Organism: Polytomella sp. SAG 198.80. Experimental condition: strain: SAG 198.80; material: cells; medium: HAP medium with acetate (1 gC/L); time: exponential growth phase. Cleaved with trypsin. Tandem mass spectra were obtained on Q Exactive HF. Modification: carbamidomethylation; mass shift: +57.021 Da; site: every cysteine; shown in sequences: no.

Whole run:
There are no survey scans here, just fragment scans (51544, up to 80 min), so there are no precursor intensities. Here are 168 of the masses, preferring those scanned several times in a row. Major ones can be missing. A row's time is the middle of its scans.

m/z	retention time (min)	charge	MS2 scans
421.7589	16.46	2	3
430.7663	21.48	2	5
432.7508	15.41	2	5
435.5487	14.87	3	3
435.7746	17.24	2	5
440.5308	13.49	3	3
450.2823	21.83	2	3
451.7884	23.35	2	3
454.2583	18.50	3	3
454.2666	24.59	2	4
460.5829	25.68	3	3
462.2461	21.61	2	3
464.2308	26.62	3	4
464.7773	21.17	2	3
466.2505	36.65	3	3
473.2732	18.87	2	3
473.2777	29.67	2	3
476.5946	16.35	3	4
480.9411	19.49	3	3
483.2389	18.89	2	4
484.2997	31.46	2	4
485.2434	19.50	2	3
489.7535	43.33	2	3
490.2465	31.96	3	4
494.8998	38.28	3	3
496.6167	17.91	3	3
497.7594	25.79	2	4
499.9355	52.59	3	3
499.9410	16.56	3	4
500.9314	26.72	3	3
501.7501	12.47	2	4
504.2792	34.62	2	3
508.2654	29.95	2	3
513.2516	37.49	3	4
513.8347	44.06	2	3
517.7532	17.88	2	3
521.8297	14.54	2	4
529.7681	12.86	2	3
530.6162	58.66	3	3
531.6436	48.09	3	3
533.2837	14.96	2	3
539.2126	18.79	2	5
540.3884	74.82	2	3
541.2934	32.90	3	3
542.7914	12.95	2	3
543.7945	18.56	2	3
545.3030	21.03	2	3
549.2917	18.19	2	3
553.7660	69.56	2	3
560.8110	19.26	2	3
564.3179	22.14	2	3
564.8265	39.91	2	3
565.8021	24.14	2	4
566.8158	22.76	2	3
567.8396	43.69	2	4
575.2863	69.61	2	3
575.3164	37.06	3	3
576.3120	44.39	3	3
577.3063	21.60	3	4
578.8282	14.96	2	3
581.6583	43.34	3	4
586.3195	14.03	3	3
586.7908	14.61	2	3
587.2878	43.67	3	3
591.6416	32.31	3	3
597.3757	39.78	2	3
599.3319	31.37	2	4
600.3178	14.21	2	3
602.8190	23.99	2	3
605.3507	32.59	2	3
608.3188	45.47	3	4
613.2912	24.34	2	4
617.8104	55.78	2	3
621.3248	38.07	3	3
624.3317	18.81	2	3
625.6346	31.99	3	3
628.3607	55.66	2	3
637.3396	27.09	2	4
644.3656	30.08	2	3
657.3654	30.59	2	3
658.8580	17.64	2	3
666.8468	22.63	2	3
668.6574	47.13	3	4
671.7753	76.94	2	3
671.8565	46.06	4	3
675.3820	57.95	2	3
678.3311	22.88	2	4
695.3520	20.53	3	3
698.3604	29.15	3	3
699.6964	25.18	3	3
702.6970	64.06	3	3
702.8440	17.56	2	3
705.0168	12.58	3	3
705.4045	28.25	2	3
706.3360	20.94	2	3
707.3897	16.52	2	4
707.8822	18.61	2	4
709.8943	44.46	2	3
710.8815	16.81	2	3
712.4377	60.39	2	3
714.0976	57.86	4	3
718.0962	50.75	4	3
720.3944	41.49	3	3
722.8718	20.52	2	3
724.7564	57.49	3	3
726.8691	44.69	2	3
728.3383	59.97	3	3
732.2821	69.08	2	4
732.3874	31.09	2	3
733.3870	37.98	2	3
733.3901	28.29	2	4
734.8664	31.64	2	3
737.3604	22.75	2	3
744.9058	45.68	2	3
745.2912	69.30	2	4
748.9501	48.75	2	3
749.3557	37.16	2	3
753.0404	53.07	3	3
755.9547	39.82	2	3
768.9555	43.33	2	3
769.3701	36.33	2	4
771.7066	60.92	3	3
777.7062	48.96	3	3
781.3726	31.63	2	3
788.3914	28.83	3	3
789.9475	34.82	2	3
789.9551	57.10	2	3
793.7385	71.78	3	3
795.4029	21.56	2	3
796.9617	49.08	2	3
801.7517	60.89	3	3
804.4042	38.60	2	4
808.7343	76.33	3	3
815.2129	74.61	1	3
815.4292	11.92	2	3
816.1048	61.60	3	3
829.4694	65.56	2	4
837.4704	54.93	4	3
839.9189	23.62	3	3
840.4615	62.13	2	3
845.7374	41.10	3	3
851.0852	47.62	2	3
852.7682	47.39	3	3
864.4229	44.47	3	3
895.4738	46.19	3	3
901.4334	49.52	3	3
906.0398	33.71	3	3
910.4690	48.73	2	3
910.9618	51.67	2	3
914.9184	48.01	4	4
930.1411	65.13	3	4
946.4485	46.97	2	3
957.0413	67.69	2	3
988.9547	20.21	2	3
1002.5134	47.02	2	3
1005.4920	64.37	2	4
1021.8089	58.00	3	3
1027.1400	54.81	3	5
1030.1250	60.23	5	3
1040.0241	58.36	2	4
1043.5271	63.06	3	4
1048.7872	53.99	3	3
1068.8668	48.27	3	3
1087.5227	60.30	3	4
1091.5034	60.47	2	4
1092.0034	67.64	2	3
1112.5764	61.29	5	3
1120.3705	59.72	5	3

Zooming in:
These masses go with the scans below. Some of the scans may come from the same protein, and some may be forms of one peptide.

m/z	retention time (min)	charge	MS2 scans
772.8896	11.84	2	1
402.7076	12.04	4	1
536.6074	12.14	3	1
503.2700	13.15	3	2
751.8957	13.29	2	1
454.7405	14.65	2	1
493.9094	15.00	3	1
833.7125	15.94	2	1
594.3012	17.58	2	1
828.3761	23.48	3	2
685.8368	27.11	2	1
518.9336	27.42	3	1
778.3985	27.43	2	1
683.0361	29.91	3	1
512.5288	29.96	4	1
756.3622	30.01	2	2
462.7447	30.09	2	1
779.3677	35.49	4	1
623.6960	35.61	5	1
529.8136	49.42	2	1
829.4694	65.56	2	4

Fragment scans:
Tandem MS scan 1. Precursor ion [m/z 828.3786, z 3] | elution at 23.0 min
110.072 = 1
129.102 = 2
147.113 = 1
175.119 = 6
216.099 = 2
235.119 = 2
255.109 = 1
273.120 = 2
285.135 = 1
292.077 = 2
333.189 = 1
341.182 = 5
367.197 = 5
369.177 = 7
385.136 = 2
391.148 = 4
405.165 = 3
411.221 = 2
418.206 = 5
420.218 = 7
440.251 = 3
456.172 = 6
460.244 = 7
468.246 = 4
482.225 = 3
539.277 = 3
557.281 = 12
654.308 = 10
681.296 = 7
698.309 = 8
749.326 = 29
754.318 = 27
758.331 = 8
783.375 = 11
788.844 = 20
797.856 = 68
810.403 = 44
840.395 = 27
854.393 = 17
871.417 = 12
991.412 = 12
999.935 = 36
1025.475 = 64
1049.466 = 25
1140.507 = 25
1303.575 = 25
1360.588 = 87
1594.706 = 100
Peak labels: y1 (175.119); y3 (333.189); y4 (420.218); y5 (557.281); y7 (783.375); y8 (840.395); y10 (1025.475); y11 (1140.507); y12 (1303.575); y13 (1360.588); y14++ (749.326); y15 (1594.706); y15++ (797.856); y16++ (854.393); y18++ (999.935); y19++ (1049.466); b2 (216.099); b3 (273.120); b14++ (758.331); y5-H2O (539.277); y15-H2O++ (788.844); y18-NH3++ (991.412); b3-H2O (255.109); b4-NH3 (369.177); b5-NH3 (468.246); b8-H2O (871.417); internal PH (235.119); internal CM (292.077); internal VCM (391.148); internal CML (405.165); H immonium (110.072)
Peptide: QSGLVCMLPHGYDGQGPEHSSAR
Assignment confidence: very strong
From: 2-oxoglutarate dehydrogenase, mitochondrial (PPAR00522_LOCUS21743, A0A7S0YTI5, Polytomella parva)

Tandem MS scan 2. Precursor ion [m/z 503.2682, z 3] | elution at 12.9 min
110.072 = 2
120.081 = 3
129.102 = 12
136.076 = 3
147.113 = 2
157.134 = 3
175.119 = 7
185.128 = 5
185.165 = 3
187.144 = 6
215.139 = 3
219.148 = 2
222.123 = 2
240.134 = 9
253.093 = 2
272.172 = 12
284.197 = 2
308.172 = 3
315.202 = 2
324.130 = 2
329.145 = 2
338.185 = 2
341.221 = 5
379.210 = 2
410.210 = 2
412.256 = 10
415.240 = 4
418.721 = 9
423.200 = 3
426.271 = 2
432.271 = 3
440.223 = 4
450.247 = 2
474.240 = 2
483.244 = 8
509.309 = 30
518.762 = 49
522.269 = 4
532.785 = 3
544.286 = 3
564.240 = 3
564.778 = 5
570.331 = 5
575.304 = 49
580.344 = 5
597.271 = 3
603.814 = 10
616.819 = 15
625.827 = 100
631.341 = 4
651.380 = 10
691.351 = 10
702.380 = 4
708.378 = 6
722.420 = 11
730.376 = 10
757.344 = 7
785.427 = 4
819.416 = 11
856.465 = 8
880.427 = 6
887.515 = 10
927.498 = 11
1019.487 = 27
Peak labels: none made
Peptide: no peptide assigned

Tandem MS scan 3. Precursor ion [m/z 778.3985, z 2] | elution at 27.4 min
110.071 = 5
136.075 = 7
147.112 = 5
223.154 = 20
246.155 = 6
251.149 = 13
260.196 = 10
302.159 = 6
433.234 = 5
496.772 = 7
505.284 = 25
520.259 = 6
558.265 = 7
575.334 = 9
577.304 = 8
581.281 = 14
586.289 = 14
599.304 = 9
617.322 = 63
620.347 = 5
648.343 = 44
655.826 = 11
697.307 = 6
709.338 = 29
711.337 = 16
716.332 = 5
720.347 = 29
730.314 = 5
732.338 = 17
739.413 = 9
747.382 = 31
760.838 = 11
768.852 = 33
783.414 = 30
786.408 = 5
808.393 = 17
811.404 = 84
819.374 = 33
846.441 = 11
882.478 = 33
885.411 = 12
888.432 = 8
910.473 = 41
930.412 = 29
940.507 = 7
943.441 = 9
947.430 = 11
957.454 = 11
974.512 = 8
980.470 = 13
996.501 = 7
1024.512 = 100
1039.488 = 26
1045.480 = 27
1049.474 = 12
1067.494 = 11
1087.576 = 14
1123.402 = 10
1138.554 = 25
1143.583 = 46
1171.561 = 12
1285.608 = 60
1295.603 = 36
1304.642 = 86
Peak labels: y1 (147.112); y2 (260.196); y5 (575.334); y7 (747.382); y8 (846.441); y9 (974.512); y10 (1087.576); y12 (1304.642); b2 (251.149); b5 (581.281); b6 (709.338); b7 (808.393); b9 (980.470); b10 (1067.494); b12 (1295.603); b10-H2O (1049.474); a2 (223.154); a10 (1039.488); H immonium (110.071)
Peptide: HICGLQVGDSLDLK isolated at M+1
Assignment confidence: very strong
From: NADH-cytochrome b5 reductase (PPAR00522_LOCUS2090, A0A7S0ULK4, Polytomella parva)

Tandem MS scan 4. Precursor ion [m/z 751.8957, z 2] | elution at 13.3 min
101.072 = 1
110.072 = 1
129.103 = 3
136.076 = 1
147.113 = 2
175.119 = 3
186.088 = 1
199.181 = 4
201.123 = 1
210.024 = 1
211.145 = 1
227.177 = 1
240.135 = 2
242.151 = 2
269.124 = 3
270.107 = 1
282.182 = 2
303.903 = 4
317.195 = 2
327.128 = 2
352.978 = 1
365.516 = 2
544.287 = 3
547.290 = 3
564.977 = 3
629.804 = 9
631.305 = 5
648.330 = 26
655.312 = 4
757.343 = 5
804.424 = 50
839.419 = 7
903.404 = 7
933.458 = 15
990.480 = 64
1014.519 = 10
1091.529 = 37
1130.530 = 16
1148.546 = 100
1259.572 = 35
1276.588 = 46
Peak labels: y1 (175.119); y3 (317.195); y5 (547.290); y6 (648.330); y8 (804.424); y9 (933.458); y10 (990.480); y11 (1091.529); y12 (1148.546); y13 (1276.588); b2 (227.177); y6-NH3 (631.305); y12-H2O (1130.530); y13-NH3 (1259.572); y13-H2O++ (629.804); a2 (199.181); internal QG (186.088); internal VT (201.123); internal LQ (242.151); Q immonium (101.072)
Peptide: ILQGTGEGVTTEAAR
Assignment confidence: very strong
From: Uncharacterized protein (PPAR00522_LOCUS8898, A0A7S0UUQ1, Polytomella parva)

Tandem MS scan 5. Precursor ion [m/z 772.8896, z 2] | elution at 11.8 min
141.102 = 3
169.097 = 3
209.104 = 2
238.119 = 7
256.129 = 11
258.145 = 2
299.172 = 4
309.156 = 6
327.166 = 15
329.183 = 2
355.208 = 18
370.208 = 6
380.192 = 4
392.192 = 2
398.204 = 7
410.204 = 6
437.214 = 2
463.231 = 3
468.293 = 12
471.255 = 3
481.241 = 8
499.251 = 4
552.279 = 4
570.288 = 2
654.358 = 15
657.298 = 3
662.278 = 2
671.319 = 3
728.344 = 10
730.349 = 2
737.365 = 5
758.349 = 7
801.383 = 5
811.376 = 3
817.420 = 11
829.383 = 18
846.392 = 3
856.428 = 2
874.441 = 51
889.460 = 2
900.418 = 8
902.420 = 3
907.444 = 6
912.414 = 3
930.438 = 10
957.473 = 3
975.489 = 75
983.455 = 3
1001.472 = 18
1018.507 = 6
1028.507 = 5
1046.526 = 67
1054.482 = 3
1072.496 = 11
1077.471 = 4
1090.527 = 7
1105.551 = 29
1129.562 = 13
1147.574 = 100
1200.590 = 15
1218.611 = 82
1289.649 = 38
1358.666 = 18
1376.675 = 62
Peak labels: y3 (355.208); y4 (468.293); y6 (654.358); y7 (817.420); y8 (874.441); y9 (975.489); y10 (1046.526); y11 (1147.574); y12 (1218.611); y13 (1289.649); y14 (1376.675); y15++ (737.365); b2 (169.097); b3 (256.129); b4 (327.166); b5 (398.204); b6 (499.251); b7 (570.288); y8-H2O (856.428); y9-H2O (957.473); y10-H2O (1028.507); y11-H2O (1129.562); y12-H2O (1200.590); y14-H2O (1358.666); b3-H2O (238.119); b4-H2O (309.156); b5-H2O (380.192); b6-H2O (481.241); b7-H2O (552.279); b11-H2O (930.438); a2 (141.102); a4 (299.172); a5 (370.208); a6 (471.255); internal HA (209.104); internal GEIH (437.214)
Peptide: APSAATATGYGEIHAK
Assignment confidence: very strong
From: 2-oxoglutarate dehydrogenase, mitochondrial (PPAR00522_LOCUS21743, A0A7S0YTI5, Polytomella parva)

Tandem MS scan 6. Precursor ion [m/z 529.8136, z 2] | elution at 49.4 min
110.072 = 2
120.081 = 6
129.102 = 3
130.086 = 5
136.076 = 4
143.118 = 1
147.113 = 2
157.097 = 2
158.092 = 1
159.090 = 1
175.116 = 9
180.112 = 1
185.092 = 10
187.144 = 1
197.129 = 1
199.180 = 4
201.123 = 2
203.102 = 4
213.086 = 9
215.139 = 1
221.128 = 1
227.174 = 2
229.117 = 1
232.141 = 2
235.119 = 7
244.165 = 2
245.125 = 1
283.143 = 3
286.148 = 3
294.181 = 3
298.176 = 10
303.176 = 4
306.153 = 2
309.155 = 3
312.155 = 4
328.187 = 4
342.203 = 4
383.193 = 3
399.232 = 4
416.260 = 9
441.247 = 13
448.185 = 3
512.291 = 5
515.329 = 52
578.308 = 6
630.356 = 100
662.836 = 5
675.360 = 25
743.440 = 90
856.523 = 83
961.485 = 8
Peak labels: y1 (175.116); y2 (232.141); y3 (303.176); y4 (416.260); y5 (515.329); y6 (630.356); y7 (743.440); y8 (856.523); b2 (203.102); y1-NH3 (158.092); y3-NH3 (286.148); y4-NH3 (399.232); b2-H2O (185.092); b3-H2O (298.176); internal TL-CO (187.144); internal TL-H2O (197.129); internal LL-CO (199.180); internal LD-CO (201.123); internal TL (215.139); internal LL (227.174); internal LD (229.117); internal LDV (328.187); internal LLD (342.203)
Peptide: TTLLDVLAGR
Assignment confidence: very strong
From: ABC transporter domain-containing protein (PPAR00522_LOCUS2508, A0A7S0UT77, Polytomella parva)

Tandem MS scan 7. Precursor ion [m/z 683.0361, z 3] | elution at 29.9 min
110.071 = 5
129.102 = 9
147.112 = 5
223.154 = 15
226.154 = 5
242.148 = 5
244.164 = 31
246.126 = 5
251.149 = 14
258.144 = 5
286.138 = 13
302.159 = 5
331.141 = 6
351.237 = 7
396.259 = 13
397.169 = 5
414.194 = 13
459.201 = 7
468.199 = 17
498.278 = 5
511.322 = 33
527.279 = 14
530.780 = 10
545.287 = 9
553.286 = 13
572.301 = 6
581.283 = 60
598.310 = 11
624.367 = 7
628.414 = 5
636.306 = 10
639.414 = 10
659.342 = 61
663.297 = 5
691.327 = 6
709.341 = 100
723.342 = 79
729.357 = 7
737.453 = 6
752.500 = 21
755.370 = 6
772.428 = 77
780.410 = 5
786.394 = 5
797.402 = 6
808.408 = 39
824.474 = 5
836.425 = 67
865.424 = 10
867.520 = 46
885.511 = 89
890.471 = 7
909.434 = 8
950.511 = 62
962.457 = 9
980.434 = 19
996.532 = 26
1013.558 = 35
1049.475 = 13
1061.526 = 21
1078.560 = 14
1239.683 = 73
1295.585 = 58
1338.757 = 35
Peak labels: y1 (147.112); y2 (244.164); y5 (511.322); y6 (639.414); y7 (752.500); y8 (867.520); y12 (1239.683); y13 (1338.757); b2 (251.149); b4 (468.199); b5 (581.283); b6 (709.341); b7 (808.408); b8 (865.424); b12 (1295.585); b15++ (797.402); y1-H2O (129.102); y2-H2O (226.154); y17-NH3++ (890.471); b6-H2O (691.327); b10-H2O (1049.475); a2 (223.154); a5 (553.286); a7 (780.410); internal LQ (242.148); internal ICG (331.141); internal LKGP (396.259); internal CGLQ (459.201); H immonium (110.071)
Peptide: HICGLQVGDSLDLKGPIPK
Assignment confidence: very strong
From: NADH-cytochrome b5 reductase (PPAR00522_LOCUS2090, A0A7S0ULK4, Polytomella parva)

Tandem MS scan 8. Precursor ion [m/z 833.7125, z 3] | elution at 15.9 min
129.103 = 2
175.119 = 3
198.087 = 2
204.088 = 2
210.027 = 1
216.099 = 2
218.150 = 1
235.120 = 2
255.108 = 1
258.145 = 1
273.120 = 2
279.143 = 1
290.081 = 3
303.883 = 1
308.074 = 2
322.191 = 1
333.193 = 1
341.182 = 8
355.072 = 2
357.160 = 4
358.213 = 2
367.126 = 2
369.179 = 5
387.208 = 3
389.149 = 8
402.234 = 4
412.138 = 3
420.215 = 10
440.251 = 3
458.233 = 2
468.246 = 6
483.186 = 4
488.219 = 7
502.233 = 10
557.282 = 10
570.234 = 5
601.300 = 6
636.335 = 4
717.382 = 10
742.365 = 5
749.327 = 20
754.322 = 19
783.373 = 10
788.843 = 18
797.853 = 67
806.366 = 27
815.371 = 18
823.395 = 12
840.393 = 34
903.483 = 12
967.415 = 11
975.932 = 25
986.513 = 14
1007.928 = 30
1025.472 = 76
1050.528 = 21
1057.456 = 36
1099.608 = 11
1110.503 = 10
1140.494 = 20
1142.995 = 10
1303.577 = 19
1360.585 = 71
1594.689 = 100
Compared with scan 1, the neutral mass is about 16.00 Da heavier. Recurring here: that scan's y8, y10, y11, y12, y13, y14++, y15 and y15++. Moved by the same mass, divided by the ion's charge: scan 1's y18++ to 1007.928, y19++ to 1057.456.
Peak labels: y1 (175.119); y3 (333.193); y4 (420.215); y5 (557.282); y5++ (279.143); y7 (783.373); y8 (840.393); y10 (1025.472); y11 (1140.494); y12 (1303.577); y13 (1360.585); y14++ (749.327); y15 (1594.689); y15++ (797.853); y18++ (1007.928); y19++ (1057.456); b2 (216.099); b3 (273.120); y15-H2O++ (788.843); y18-CH4SO++ (975.932); b2-H2O (198.087); b3-H2O (255.108); b4-NH3 (369.179); b5-NH3 (468.246); internal PH (235.120); internal SGL (258.145); internal CM[+15.9949] (308.074); internal PHGYD (570.234)
Peptide: QSGLVCM[+15.9949]LPHGYDGQGPEHSSAR
Assignment confidence: very strong
From: 2-oxoglutarate dehydrogenase, mitochondrial (PPAR00522_LOCUS21743, A0A7S0YTI5, Polytomella parva)

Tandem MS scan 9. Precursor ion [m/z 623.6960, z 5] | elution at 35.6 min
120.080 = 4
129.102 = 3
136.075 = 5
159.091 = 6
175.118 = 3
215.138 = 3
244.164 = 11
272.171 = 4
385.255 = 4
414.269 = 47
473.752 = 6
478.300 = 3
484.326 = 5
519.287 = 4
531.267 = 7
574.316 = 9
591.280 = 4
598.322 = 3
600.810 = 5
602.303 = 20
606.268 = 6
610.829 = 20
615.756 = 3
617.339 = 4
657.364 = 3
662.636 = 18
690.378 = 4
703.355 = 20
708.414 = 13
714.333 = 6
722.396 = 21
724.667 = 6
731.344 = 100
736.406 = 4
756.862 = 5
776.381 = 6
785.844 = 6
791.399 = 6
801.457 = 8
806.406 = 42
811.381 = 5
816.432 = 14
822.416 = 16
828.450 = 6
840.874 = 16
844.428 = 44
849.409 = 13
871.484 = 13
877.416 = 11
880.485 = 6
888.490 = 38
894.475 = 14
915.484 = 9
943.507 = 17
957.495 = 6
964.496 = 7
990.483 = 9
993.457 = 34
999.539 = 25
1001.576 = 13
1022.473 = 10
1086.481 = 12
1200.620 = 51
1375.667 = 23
Peak labels: y1 (175.118); y2 (272.171); y3 (385.255); y4 (484.326); y6 (708.414); y7 (871.484); y9 (999.539); y12 (1375.667); y13++ (756.862); y17++ (993.457); y17+++ (662.636); y18++ (1086.481); y18+++ (724.667); b4 (531.267); b5 (602.303); b6 (731.344); b7 (844.428); b8 (943.507); b6-NH3 (714.333); a6 (703.355); a7 (816.432); Y immonium (136.075); W immonium (159.091)
Peptide: RYPNAEIVWSQEEHMNMGAYSHVLPR
Assignment confidence: very strong
From: 2-oxoglutarate dehydrogenase, mitochondrial (PPAR00522_LOCUS21743, A0A7S0YTI5, Polytomella parva)

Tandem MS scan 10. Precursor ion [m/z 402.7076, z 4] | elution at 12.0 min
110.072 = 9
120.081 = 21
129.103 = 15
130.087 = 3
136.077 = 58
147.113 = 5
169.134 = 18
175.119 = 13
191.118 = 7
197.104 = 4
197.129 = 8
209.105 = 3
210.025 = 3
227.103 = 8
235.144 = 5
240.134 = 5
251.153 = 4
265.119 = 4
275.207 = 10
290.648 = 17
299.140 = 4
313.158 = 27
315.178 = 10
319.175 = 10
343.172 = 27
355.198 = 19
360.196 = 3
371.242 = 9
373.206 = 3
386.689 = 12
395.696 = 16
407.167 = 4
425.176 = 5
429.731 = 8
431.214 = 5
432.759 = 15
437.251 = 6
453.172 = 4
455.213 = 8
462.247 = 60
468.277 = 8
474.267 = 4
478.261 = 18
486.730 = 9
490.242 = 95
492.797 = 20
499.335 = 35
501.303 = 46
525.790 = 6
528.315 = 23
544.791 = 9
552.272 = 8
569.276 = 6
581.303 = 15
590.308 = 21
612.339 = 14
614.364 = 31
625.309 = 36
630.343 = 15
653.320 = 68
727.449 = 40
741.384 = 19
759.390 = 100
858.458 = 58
Peak labels: y1 (147.113); y2 (275.207); y4 (501.303); y4++ (251.153); y5 (630.343); y6 (759.390); y7 (858.458); y7++ (429.731); y8++ (478.261); y8+++ (319.175); b3 (343.172); b4 (490.242); y1-H2O (129.103); y1-NH3 (130.087); y5-H2O (612.339); y6-H2O (741.384); b2-NH3 (197.104); a3 (315.178); a4 (462.247); internal PV-CO (169.134); internal PV (197.129); internal EP (227.103); internal PEK (355.198); internal PVEE (455.213); F immonium (120.081); Y immonium (136.077)
Peptide: GREFYPVEEPEKK
Assignment confidence: very strong
From: 2-oxoglutarate dehydrogenase, mitochondrial (PPAR00522_LOCUS21743, A0A7S0YTI5, Polytomella parva)

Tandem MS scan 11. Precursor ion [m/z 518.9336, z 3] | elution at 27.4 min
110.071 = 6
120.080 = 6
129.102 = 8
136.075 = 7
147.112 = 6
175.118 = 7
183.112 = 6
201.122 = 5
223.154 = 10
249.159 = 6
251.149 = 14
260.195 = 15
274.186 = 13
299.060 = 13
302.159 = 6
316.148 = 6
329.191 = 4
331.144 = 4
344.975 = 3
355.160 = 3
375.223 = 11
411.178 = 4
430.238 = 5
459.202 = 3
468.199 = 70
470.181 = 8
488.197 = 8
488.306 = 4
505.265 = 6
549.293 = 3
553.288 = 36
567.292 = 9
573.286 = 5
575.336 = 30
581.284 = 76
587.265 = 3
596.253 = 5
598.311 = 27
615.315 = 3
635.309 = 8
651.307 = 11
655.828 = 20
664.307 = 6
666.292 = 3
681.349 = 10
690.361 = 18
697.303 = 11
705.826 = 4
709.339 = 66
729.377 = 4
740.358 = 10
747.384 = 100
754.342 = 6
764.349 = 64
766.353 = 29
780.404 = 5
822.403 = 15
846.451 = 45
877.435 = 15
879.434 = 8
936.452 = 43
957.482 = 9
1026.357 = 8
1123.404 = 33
Against scan 7, this peptide measures about 492.31 Da lighter. Recurring here: that scan's b2, b4, b5, b6 and y1. Shifted by that mass: that scan's y7 to 260.195 (y2 here), y8 to 375.223 (y3 here), y12 to 747.384 (y7 here), y13 to 846.451 (y8 here).
Peak labels: y1 (147.112); y2 (260.195); y3 (375.223); y4 (488.306); y5 (575.336); y6 (690.361); y7 (747.384); y8 (846.451); b2 (251.149); b3 (411.178); b4 (468.199); b5 (581.284); b6 (709.339); y1-H2O (129.102); y7-H2O (729.377); y9-NH3 (957.482); a2 (223.154); a5 (553.288); a6 (681.349); internal SL-H2O (183.112); internal SL (201.122); internal DSL (316.148); internal ICG (331.144); internal CGLQ (459.202); H immonium (110.071)
Peptide: HICGLQVGDSLDLK
Assignment confidence: very strong
From: NADH-cytochrome b5 reductase (PPAR00522_LOCUS2090, A0A7S0ULK4, Polytomella parva)

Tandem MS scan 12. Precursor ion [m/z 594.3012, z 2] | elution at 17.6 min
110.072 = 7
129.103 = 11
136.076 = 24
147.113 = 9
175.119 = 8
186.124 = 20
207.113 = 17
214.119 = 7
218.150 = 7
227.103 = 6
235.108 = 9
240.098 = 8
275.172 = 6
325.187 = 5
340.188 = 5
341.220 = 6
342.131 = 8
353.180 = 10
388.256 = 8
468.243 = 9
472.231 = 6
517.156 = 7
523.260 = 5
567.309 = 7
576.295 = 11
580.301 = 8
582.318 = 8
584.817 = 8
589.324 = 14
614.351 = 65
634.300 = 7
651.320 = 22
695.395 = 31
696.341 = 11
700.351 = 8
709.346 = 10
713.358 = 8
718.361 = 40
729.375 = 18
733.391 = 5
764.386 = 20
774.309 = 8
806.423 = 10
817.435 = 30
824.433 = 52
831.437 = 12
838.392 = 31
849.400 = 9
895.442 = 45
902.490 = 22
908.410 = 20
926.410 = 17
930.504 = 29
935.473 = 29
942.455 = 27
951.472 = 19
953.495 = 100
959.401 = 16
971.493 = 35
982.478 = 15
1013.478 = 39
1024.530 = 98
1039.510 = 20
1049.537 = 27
Peak labels: none made
Peptide: unassigned

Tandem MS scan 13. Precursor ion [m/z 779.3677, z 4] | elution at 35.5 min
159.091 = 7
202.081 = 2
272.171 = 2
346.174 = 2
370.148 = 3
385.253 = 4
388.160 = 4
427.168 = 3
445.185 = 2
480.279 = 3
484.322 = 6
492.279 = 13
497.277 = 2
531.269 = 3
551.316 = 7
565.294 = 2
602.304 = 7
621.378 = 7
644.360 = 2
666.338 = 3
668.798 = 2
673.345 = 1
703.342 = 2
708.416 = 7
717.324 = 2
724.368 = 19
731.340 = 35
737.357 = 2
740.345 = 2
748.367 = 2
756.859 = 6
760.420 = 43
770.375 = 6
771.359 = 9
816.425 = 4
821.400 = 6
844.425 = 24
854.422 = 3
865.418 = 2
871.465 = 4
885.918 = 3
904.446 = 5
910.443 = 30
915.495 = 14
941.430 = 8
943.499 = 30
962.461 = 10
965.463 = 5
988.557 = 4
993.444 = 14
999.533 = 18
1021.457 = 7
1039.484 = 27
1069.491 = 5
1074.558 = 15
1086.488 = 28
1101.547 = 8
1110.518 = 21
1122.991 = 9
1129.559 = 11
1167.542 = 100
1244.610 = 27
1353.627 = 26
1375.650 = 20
Same neutral mass as scan 9, at another charge and at about the same time. Shared peaks include that scan's y4, y6, y7, y9, y12, y13++, y17++ and y18++.
Peak labels: y2 (272.171); y3 (385.253); y4 (484.322); y5 (621.378); y6 (708.416); y7 (871.465); y9 (999.533); y11 (1244.610); y12 (1375.650); y13++ (756.859); y14++ (821.400); y15++ (885.918); y17++ (993.444); y18++ (1086.488); y25++++ (740.345); b4 (531.269); b5 (602.304); b6 (731.340); b7 (844.425); b8 (943.499); b9 (1129.559); b9++ (565.294); b12++ (737.357); y16-NH3++ (941.430); a8 (915.495); internal YSH-H2O (370.148); internal YSH (388.160); W immonium (159.091)
Peptide: RYPNAEIVWSQEEHMNMGAYSHVLPR
Assignment confidence: very strong
From: 2-oxoglutarate dehydrogenase, mitochondrial (PPAR00522_LOCUS21743, A0A7S0YTI5, Polytomella parva)

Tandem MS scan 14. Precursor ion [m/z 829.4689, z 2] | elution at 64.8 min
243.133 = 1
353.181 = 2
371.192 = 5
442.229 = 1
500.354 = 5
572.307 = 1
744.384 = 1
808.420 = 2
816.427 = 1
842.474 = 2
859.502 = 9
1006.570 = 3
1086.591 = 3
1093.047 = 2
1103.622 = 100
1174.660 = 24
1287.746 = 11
Peak labels: y4 (500.354); y7 (859.502); y8 (1006.570); y9 (1103.622); y10 (1174.660); y11 (1287.746); b2 (243.133); b3 (371.192); y7-NH3 (842.474); y9-NH3 (1086.591); b3-H2O (353.181); internal EQLA (442.229); internal PFDLV (572.307)
Peptide: IEQLAPFPFDLVLR
Assignment confidence: very strong
From: 2-oxoglutarate dehydrogenase, mitochondrial (PPAR00522_LOCUS21743, A0A7S0YTI5, Polytomella parva)

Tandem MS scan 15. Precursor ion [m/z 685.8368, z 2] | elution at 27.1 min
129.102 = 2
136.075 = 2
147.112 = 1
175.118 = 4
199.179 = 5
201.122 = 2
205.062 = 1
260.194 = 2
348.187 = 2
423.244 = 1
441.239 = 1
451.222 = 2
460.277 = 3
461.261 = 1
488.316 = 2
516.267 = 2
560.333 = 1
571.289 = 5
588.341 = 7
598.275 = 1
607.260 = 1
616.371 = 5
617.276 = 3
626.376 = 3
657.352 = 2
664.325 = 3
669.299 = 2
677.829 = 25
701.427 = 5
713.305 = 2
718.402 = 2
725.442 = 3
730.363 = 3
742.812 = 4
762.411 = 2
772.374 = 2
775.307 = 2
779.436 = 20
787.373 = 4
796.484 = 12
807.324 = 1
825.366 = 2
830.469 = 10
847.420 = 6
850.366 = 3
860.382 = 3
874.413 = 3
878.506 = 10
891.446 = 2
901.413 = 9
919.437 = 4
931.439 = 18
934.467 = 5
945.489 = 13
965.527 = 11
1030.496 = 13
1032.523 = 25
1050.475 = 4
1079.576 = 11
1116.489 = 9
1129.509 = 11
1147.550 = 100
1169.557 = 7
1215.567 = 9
Peak labels: y1 (175.118); y4 (488.316); y5 (616.371); y6 (779.436); y7 (878.506); y8 (965.527); y9 (1079.576); b2 (205.062); y6-NH3 (762.411); Y immonium (136.075)
Peptide: M[+15.9949]GSNSVYQSLLR
Assignment confidence: very strong
From: Uncharacterized protein (PPAR00522_LOCUS19407, A0A7S0VIY9, Polytomella parva)

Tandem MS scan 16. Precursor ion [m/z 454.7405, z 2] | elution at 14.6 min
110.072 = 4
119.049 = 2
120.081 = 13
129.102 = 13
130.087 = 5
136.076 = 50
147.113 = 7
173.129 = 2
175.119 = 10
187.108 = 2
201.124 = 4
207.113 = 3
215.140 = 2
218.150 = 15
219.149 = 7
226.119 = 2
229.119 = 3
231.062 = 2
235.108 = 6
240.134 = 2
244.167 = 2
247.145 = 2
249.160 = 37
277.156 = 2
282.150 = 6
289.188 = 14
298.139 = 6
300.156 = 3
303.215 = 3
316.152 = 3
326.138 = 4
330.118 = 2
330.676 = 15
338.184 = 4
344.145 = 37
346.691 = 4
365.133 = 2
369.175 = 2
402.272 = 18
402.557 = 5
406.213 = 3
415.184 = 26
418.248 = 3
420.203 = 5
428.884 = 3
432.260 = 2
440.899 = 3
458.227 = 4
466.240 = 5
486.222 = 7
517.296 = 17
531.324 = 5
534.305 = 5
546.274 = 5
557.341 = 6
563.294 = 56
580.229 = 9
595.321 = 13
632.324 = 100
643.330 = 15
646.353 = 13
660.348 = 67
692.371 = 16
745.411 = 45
Peak labels: y1 (147.113); y2 (218.150); y3 (289.188); y4 (402.272); y5 (517.296); y6 (632.324); y7 (745.411); b2 (277.156); y1-H2O (129.102); y1-NH3 (130.087); y2-NH3 (201.124); a2 (249.160); internal ID (229.119); internal DD (231.062); internal DLA (300.156); internal IDD (344.145); internal DDLA (415.184); Y immonium (136.076)
Peptide: YIDDLAAK
Assignment confidence: very strong
From: NADH-cytochrome b5 reductase (PPAR00522_LOCUS2090, A0A7S0ULK4, Polytomella parva)

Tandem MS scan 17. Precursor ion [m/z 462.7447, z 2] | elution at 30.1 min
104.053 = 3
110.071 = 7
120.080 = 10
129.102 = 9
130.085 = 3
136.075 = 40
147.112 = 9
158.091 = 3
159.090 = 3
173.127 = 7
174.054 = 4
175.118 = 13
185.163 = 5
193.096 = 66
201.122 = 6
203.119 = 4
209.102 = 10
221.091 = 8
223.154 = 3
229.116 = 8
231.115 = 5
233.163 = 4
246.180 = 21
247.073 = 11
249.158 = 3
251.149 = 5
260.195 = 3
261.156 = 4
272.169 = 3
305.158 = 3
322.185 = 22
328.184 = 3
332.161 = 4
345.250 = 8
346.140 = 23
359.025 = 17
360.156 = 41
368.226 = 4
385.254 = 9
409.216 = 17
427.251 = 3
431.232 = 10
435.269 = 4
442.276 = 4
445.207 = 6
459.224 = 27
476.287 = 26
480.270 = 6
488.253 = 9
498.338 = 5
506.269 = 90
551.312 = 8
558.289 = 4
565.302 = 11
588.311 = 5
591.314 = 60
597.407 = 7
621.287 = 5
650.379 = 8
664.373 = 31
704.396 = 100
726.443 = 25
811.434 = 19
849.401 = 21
Peak labels: y1 (147.112); y2 (246.180); y3 (345.250); y4 (476.287); y5 (591.314); y6 (704.396); b2 (221.091); y1-H2O (129.102); y1-NH3 (130.085); a2 (193.096); internal DMV (346.140); internal LDM (360.156); internal DMVV (445.207); internal LDMV (459.224); M immonium (104.053); Y immonium (136.075)
Peptide: GYLDMVVK
Assignment confidence: very strong
From: NADH-cytochrome b5 reductase (PPAR00522_LOCUS2090, A0A7S0ULK4, Polytomella parva)

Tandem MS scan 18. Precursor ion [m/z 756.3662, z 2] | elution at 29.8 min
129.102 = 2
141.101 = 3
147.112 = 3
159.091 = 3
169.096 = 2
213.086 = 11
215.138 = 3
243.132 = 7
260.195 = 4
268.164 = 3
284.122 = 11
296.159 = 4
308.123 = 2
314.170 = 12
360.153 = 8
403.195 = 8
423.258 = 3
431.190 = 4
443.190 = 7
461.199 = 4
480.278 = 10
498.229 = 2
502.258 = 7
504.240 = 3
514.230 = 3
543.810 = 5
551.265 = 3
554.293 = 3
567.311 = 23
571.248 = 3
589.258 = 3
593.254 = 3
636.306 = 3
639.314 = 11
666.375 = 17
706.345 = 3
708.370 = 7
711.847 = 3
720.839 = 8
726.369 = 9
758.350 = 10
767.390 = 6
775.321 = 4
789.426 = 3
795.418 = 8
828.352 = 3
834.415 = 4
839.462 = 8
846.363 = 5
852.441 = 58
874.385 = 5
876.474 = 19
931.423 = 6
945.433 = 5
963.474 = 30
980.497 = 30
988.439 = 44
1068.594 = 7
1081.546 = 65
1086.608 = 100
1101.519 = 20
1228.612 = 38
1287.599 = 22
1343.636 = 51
Peak labels: y1 (147.112); y2 (260.195); y3 (423.258); y4 (480.278); y5 (567.311); y6 (666.375); y7 (795.418); y8 (852.441); y9 (980.497); y10 (1081.546); y11 (1228.612); y12 (1343.636); b2 (169.096); b3 (284.122); b4 (431.190); b8 (846.363); b9 (945.433); y1-H2O (129.102); y9-NH3 (963.474); y13-H2O++ (711.847); b5-H2O (514.230); b8-H2O (828.352); a2 (141.101); a4 (403.195); internal PD (213.086); internal SGY (308.123); internal PDF (360.153); internal PDFT (461.199); internal PDFTQ (589.258)
Peptide: APDFTQGEVSGYLK
Assignment confidence: very strong
From: NADH-cytochrome b5 reductase (PPAR00522_LOCUS2090, A0A7S0ULK4, Polytomella parva)

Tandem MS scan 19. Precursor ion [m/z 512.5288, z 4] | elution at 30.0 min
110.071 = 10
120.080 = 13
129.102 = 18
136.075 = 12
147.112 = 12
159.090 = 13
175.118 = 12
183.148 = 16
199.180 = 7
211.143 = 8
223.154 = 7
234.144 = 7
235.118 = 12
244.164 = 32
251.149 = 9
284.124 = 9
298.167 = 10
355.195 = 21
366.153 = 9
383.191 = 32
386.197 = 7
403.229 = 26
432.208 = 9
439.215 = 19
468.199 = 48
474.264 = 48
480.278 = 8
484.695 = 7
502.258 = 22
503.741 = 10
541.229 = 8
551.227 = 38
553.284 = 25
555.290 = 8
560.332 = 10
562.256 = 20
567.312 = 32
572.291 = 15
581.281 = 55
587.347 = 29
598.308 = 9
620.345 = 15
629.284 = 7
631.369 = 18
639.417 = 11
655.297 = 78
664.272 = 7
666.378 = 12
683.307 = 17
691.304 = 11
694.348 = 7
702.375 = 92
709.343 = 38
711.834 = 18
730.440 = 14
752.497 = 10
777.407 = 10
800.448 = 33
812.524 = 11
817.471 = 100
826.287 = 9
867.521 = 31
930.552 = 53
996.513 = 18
The same neutral mass as scan 7, in a different charge state and at about the same time. Shared peaks include scan 7's b4, b5, b6, y1, y2, y6, y7 and y8.
Peak labels: y1 (147.112); y2 (244.164); y6 (639.417); y7 (752.497); y8 (867.521); y12++ (620.345); b2 (251.149); b4 (468.199); b5 (581.281); b6 (709.343); y1-H2O (129.102); a2 (223.154); a5 (553.284); H immonium (110.071)
Peptide: HICGLQVGDSLDLKGPIPK
Assignment confidence: very strong
From: NADH-cytochrome b5 reductase (PPAR00522_LOCUS2090, A0A7S0ULK4, Polytomella parva)

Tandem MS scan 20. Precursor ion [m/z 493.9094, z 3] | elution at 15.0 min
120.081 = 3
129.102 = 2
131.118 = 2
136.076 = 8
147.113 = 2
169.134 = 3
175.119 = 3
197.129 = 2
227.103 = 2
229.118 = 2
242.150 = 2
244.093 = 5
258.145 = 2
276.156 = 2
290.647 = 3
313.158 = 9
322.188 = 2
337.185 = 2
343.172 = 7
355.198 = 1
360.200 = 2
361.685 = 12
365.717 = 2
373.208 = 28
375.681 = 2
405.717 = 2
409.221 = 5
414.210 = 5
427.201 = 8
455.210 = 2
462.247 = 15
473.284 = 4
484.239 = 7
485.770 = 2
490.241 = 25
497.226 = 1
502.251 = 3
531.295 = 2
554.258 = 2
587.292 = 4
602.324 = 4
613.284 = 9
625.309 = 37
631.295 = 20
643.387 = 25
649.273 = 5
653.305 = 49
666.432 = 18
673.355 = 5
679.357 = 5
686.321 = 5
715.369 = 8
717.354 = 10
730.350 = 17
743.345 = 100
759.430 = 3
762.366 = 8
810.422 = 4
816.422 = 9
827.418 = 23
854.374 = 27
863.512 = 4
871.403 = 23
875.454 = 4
Compared with scan 10, this peptide measures about 128.09 Da lighter. The peaks in common include that scan's b3, b4 and y1. Shifted by that mass, divided by the ion's charge: that scan's y4 to 373.208 (y3 here), y5 to 502.251 (y4 here), y6 to 631.295 (y5 here), y8++ to 414.210 (y7++ here).
Peak labels: y1 (147.113); y2 (276.156); y3 (373.208); y4 (502.251); y5 (631.295); y7 (827.418); y7++ (414.210); b3 (343.172); b4 (490.241); b5 (653.305); b6++ (375.681); b9++ (554.258); y1-H2O (129.102); y2-H2O (258.145); y3-H2O (355.198); y4-H2O (484.239); y5-H2O (613.284); a4 (462.247); a5 (625.309); F immonium (120.081); Y immonium (136.076)
Peptide: GREFYPVEEPEK
Assignment confidence: very strong
From: 2-oxoglutarate dehydrogenase, mitochondrial (PPAR00522_LOCUS21743, A0A7S0YTI5, Polytomella parva)

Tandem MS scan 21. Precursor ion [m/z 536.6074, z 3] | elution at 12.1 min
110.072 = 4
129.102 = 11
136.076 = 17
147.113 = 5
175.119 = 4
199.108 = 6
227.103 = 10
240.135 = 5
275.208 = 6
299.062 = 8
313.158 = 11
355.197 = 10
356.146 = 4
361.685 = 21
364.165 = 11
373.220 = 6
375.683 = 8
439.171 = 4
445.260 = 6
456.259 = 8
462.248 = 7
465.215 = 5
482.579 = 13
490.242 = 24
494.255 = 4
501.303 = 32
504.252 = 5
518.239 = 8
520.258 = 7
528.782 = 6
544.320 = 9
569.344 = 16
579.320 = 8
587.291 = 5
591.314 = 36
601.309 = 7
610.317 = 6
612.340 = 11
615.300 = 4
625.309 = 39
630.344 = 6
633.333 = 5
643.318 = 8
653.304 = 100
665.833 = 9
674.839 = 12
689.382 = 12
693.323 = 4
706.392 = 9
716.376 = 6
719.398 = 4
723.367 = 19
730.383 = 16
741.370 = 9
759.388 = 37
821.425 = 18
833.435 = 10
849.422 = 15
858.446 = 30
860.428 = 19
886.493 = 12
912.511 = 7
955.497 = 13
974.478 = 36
Same neutral mass as scan 10, at another charge and at about the same time. Recurring here: scan 10's b4, y1, y2, y4, y5, y6 and y7.
Peak labels: y1 (147.113); y2 (275.208); y4 (501.303); y5 (630.344); y6 (759.388); y7 (858.446); y8 (955.497); y10++ (633.333); b4 (490.242); b5 (653.304); b6++ (375.683); b7 (849.422); y1-H2O (129.102); y5-H2O (612.340); y6-H2O (741.370); a4 (462.248); a5 (625.309); a7 (821.425); internal PEK (355.197); internal EEP (356.146); Y immonium (136.076)
Peptide: GREFYPVEEPEKK
Assignment confidence: very strong
From: 2-oxoglutarate dehydrogenase, mitochondrial (PPAR00522_LOCUS21743, A0A7S0YTI5, Polytomella parva)

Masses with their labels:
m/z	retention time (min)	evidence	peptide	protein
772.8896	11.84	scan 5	APSAATATGYGEIHAK	2-oxoglutarate dehydrogenase, mitochondrial (A0A7S0YTI5)
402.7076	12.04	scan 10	GREFYPVEEPEKK	2-oxoglutarate dehydrogenase, mitochondrial (A0A7S0YTI5)
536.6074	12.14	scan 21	GREFYPVEEPEKK	2-oxoglutarate dehydrogenase, mitochondrial (A0A7S0YTI5)
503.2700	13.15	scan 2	no label	-
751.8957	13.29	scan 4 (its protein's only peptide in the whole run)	ILQGTGEGVTTEAAR	Uncharacterized protein (A0A7S0UUQ1) (rests on one peptide)
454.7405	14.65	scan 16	YIDDLAAK	NADH-cytochrome b5 reductase (A0A7S0ULK4)
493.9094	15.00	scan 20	GREFYPVEEPEK	2-oxoglutarate dehydrogenase, mitochondrial (A0A7S0YTI5)
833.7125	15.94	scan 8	QSGLVCM[+15.9949]LPHGYDGQGPEHSSAR	2-oxoglutarate dehydrogenase, mitochondrial (A0A7S0YTI5)
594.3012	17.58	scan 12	no label	-
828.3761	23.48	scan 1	QSGLVCMLPHGYDGQGPEHSSAR	2-oxoglutarate dehydrogenase, mitochondrial (A0A7S0YTI5)
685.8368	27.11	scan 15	M[+15.9949]GSNSVYQSLLR	Uncharacterized protein (A0A7S0VIY9)
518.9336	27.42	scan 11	HICGLQVGDSLDLK	NADH-cytochrome b5 reductase (A0A7S0ULK4)
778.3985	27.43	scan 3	HICGLQVGDSLDLK isolated at M+1	NADH-cytochrome b5 reductase (A0A7S0ULK4)
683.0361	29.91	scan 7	HICGLQVGDSLDLKGPIPK	NADH-cytochrome b5 reductase (A0A7S0ULK4)
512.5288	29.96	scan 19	HICGLQVGDSLDLKGPIPK	NADH-cytochrome b5 reductase (A0A7S0ULK4)
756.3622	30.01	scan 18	APDFTQGEVSGYLK	NADH-cytochrome b5 reductase (A0A7S0ULK4)
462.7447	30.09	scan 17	GYLDMVVK	NADH-cytochrome b5 reductase (A0A7S0ULK4)
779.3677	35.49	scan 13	RYPNAEIVWSQEEHMNMGAYSHVLPR	2-oxoglutarate dehydrogenase, mitochondrial (A0A7S0YTI5)
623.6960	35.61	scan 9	RYPNAEIVWSQEEHMNMGAYSHVLPR	2-oxoglutarate dehydrogenase, mitochondrial (A0A7S0YTI5)
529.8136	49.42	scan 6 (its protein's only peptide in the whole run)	TTLLDVLAGR	ABC transporter domain-containing protein (A0A7S0UT77) (rests on one peptide)
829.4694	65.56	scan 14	IEQLAPFPFDLVLR	2-oxoglutarate dehydrogenase, mitochondrial (A0A7S0YTI5)

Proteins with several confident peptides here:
- Scans 1, 5, 8, 9, 10, 13, 14, 20 and 21: 6 peptides of 2-oxoglutarate dehydrogenase, mitochondrial (PPAR00522_LOCUS21743, A0A7S0YTI5, Polytomella parva). These scans cover residues 755-777, 891-903, 934-947, 951-976 and 998-1013 of its 1027 residues.
- Scans 3, 7, 11, 16, 17, 18 and 19: 5 peptides of NADH-cytochrome b5 reductase (PPAR00522_LOCUS2090, A0A7S0ULK4, Polytomella parva). These scans cover residues 107-114, 124-142, 199-206 and 268-281 of its 293 residues.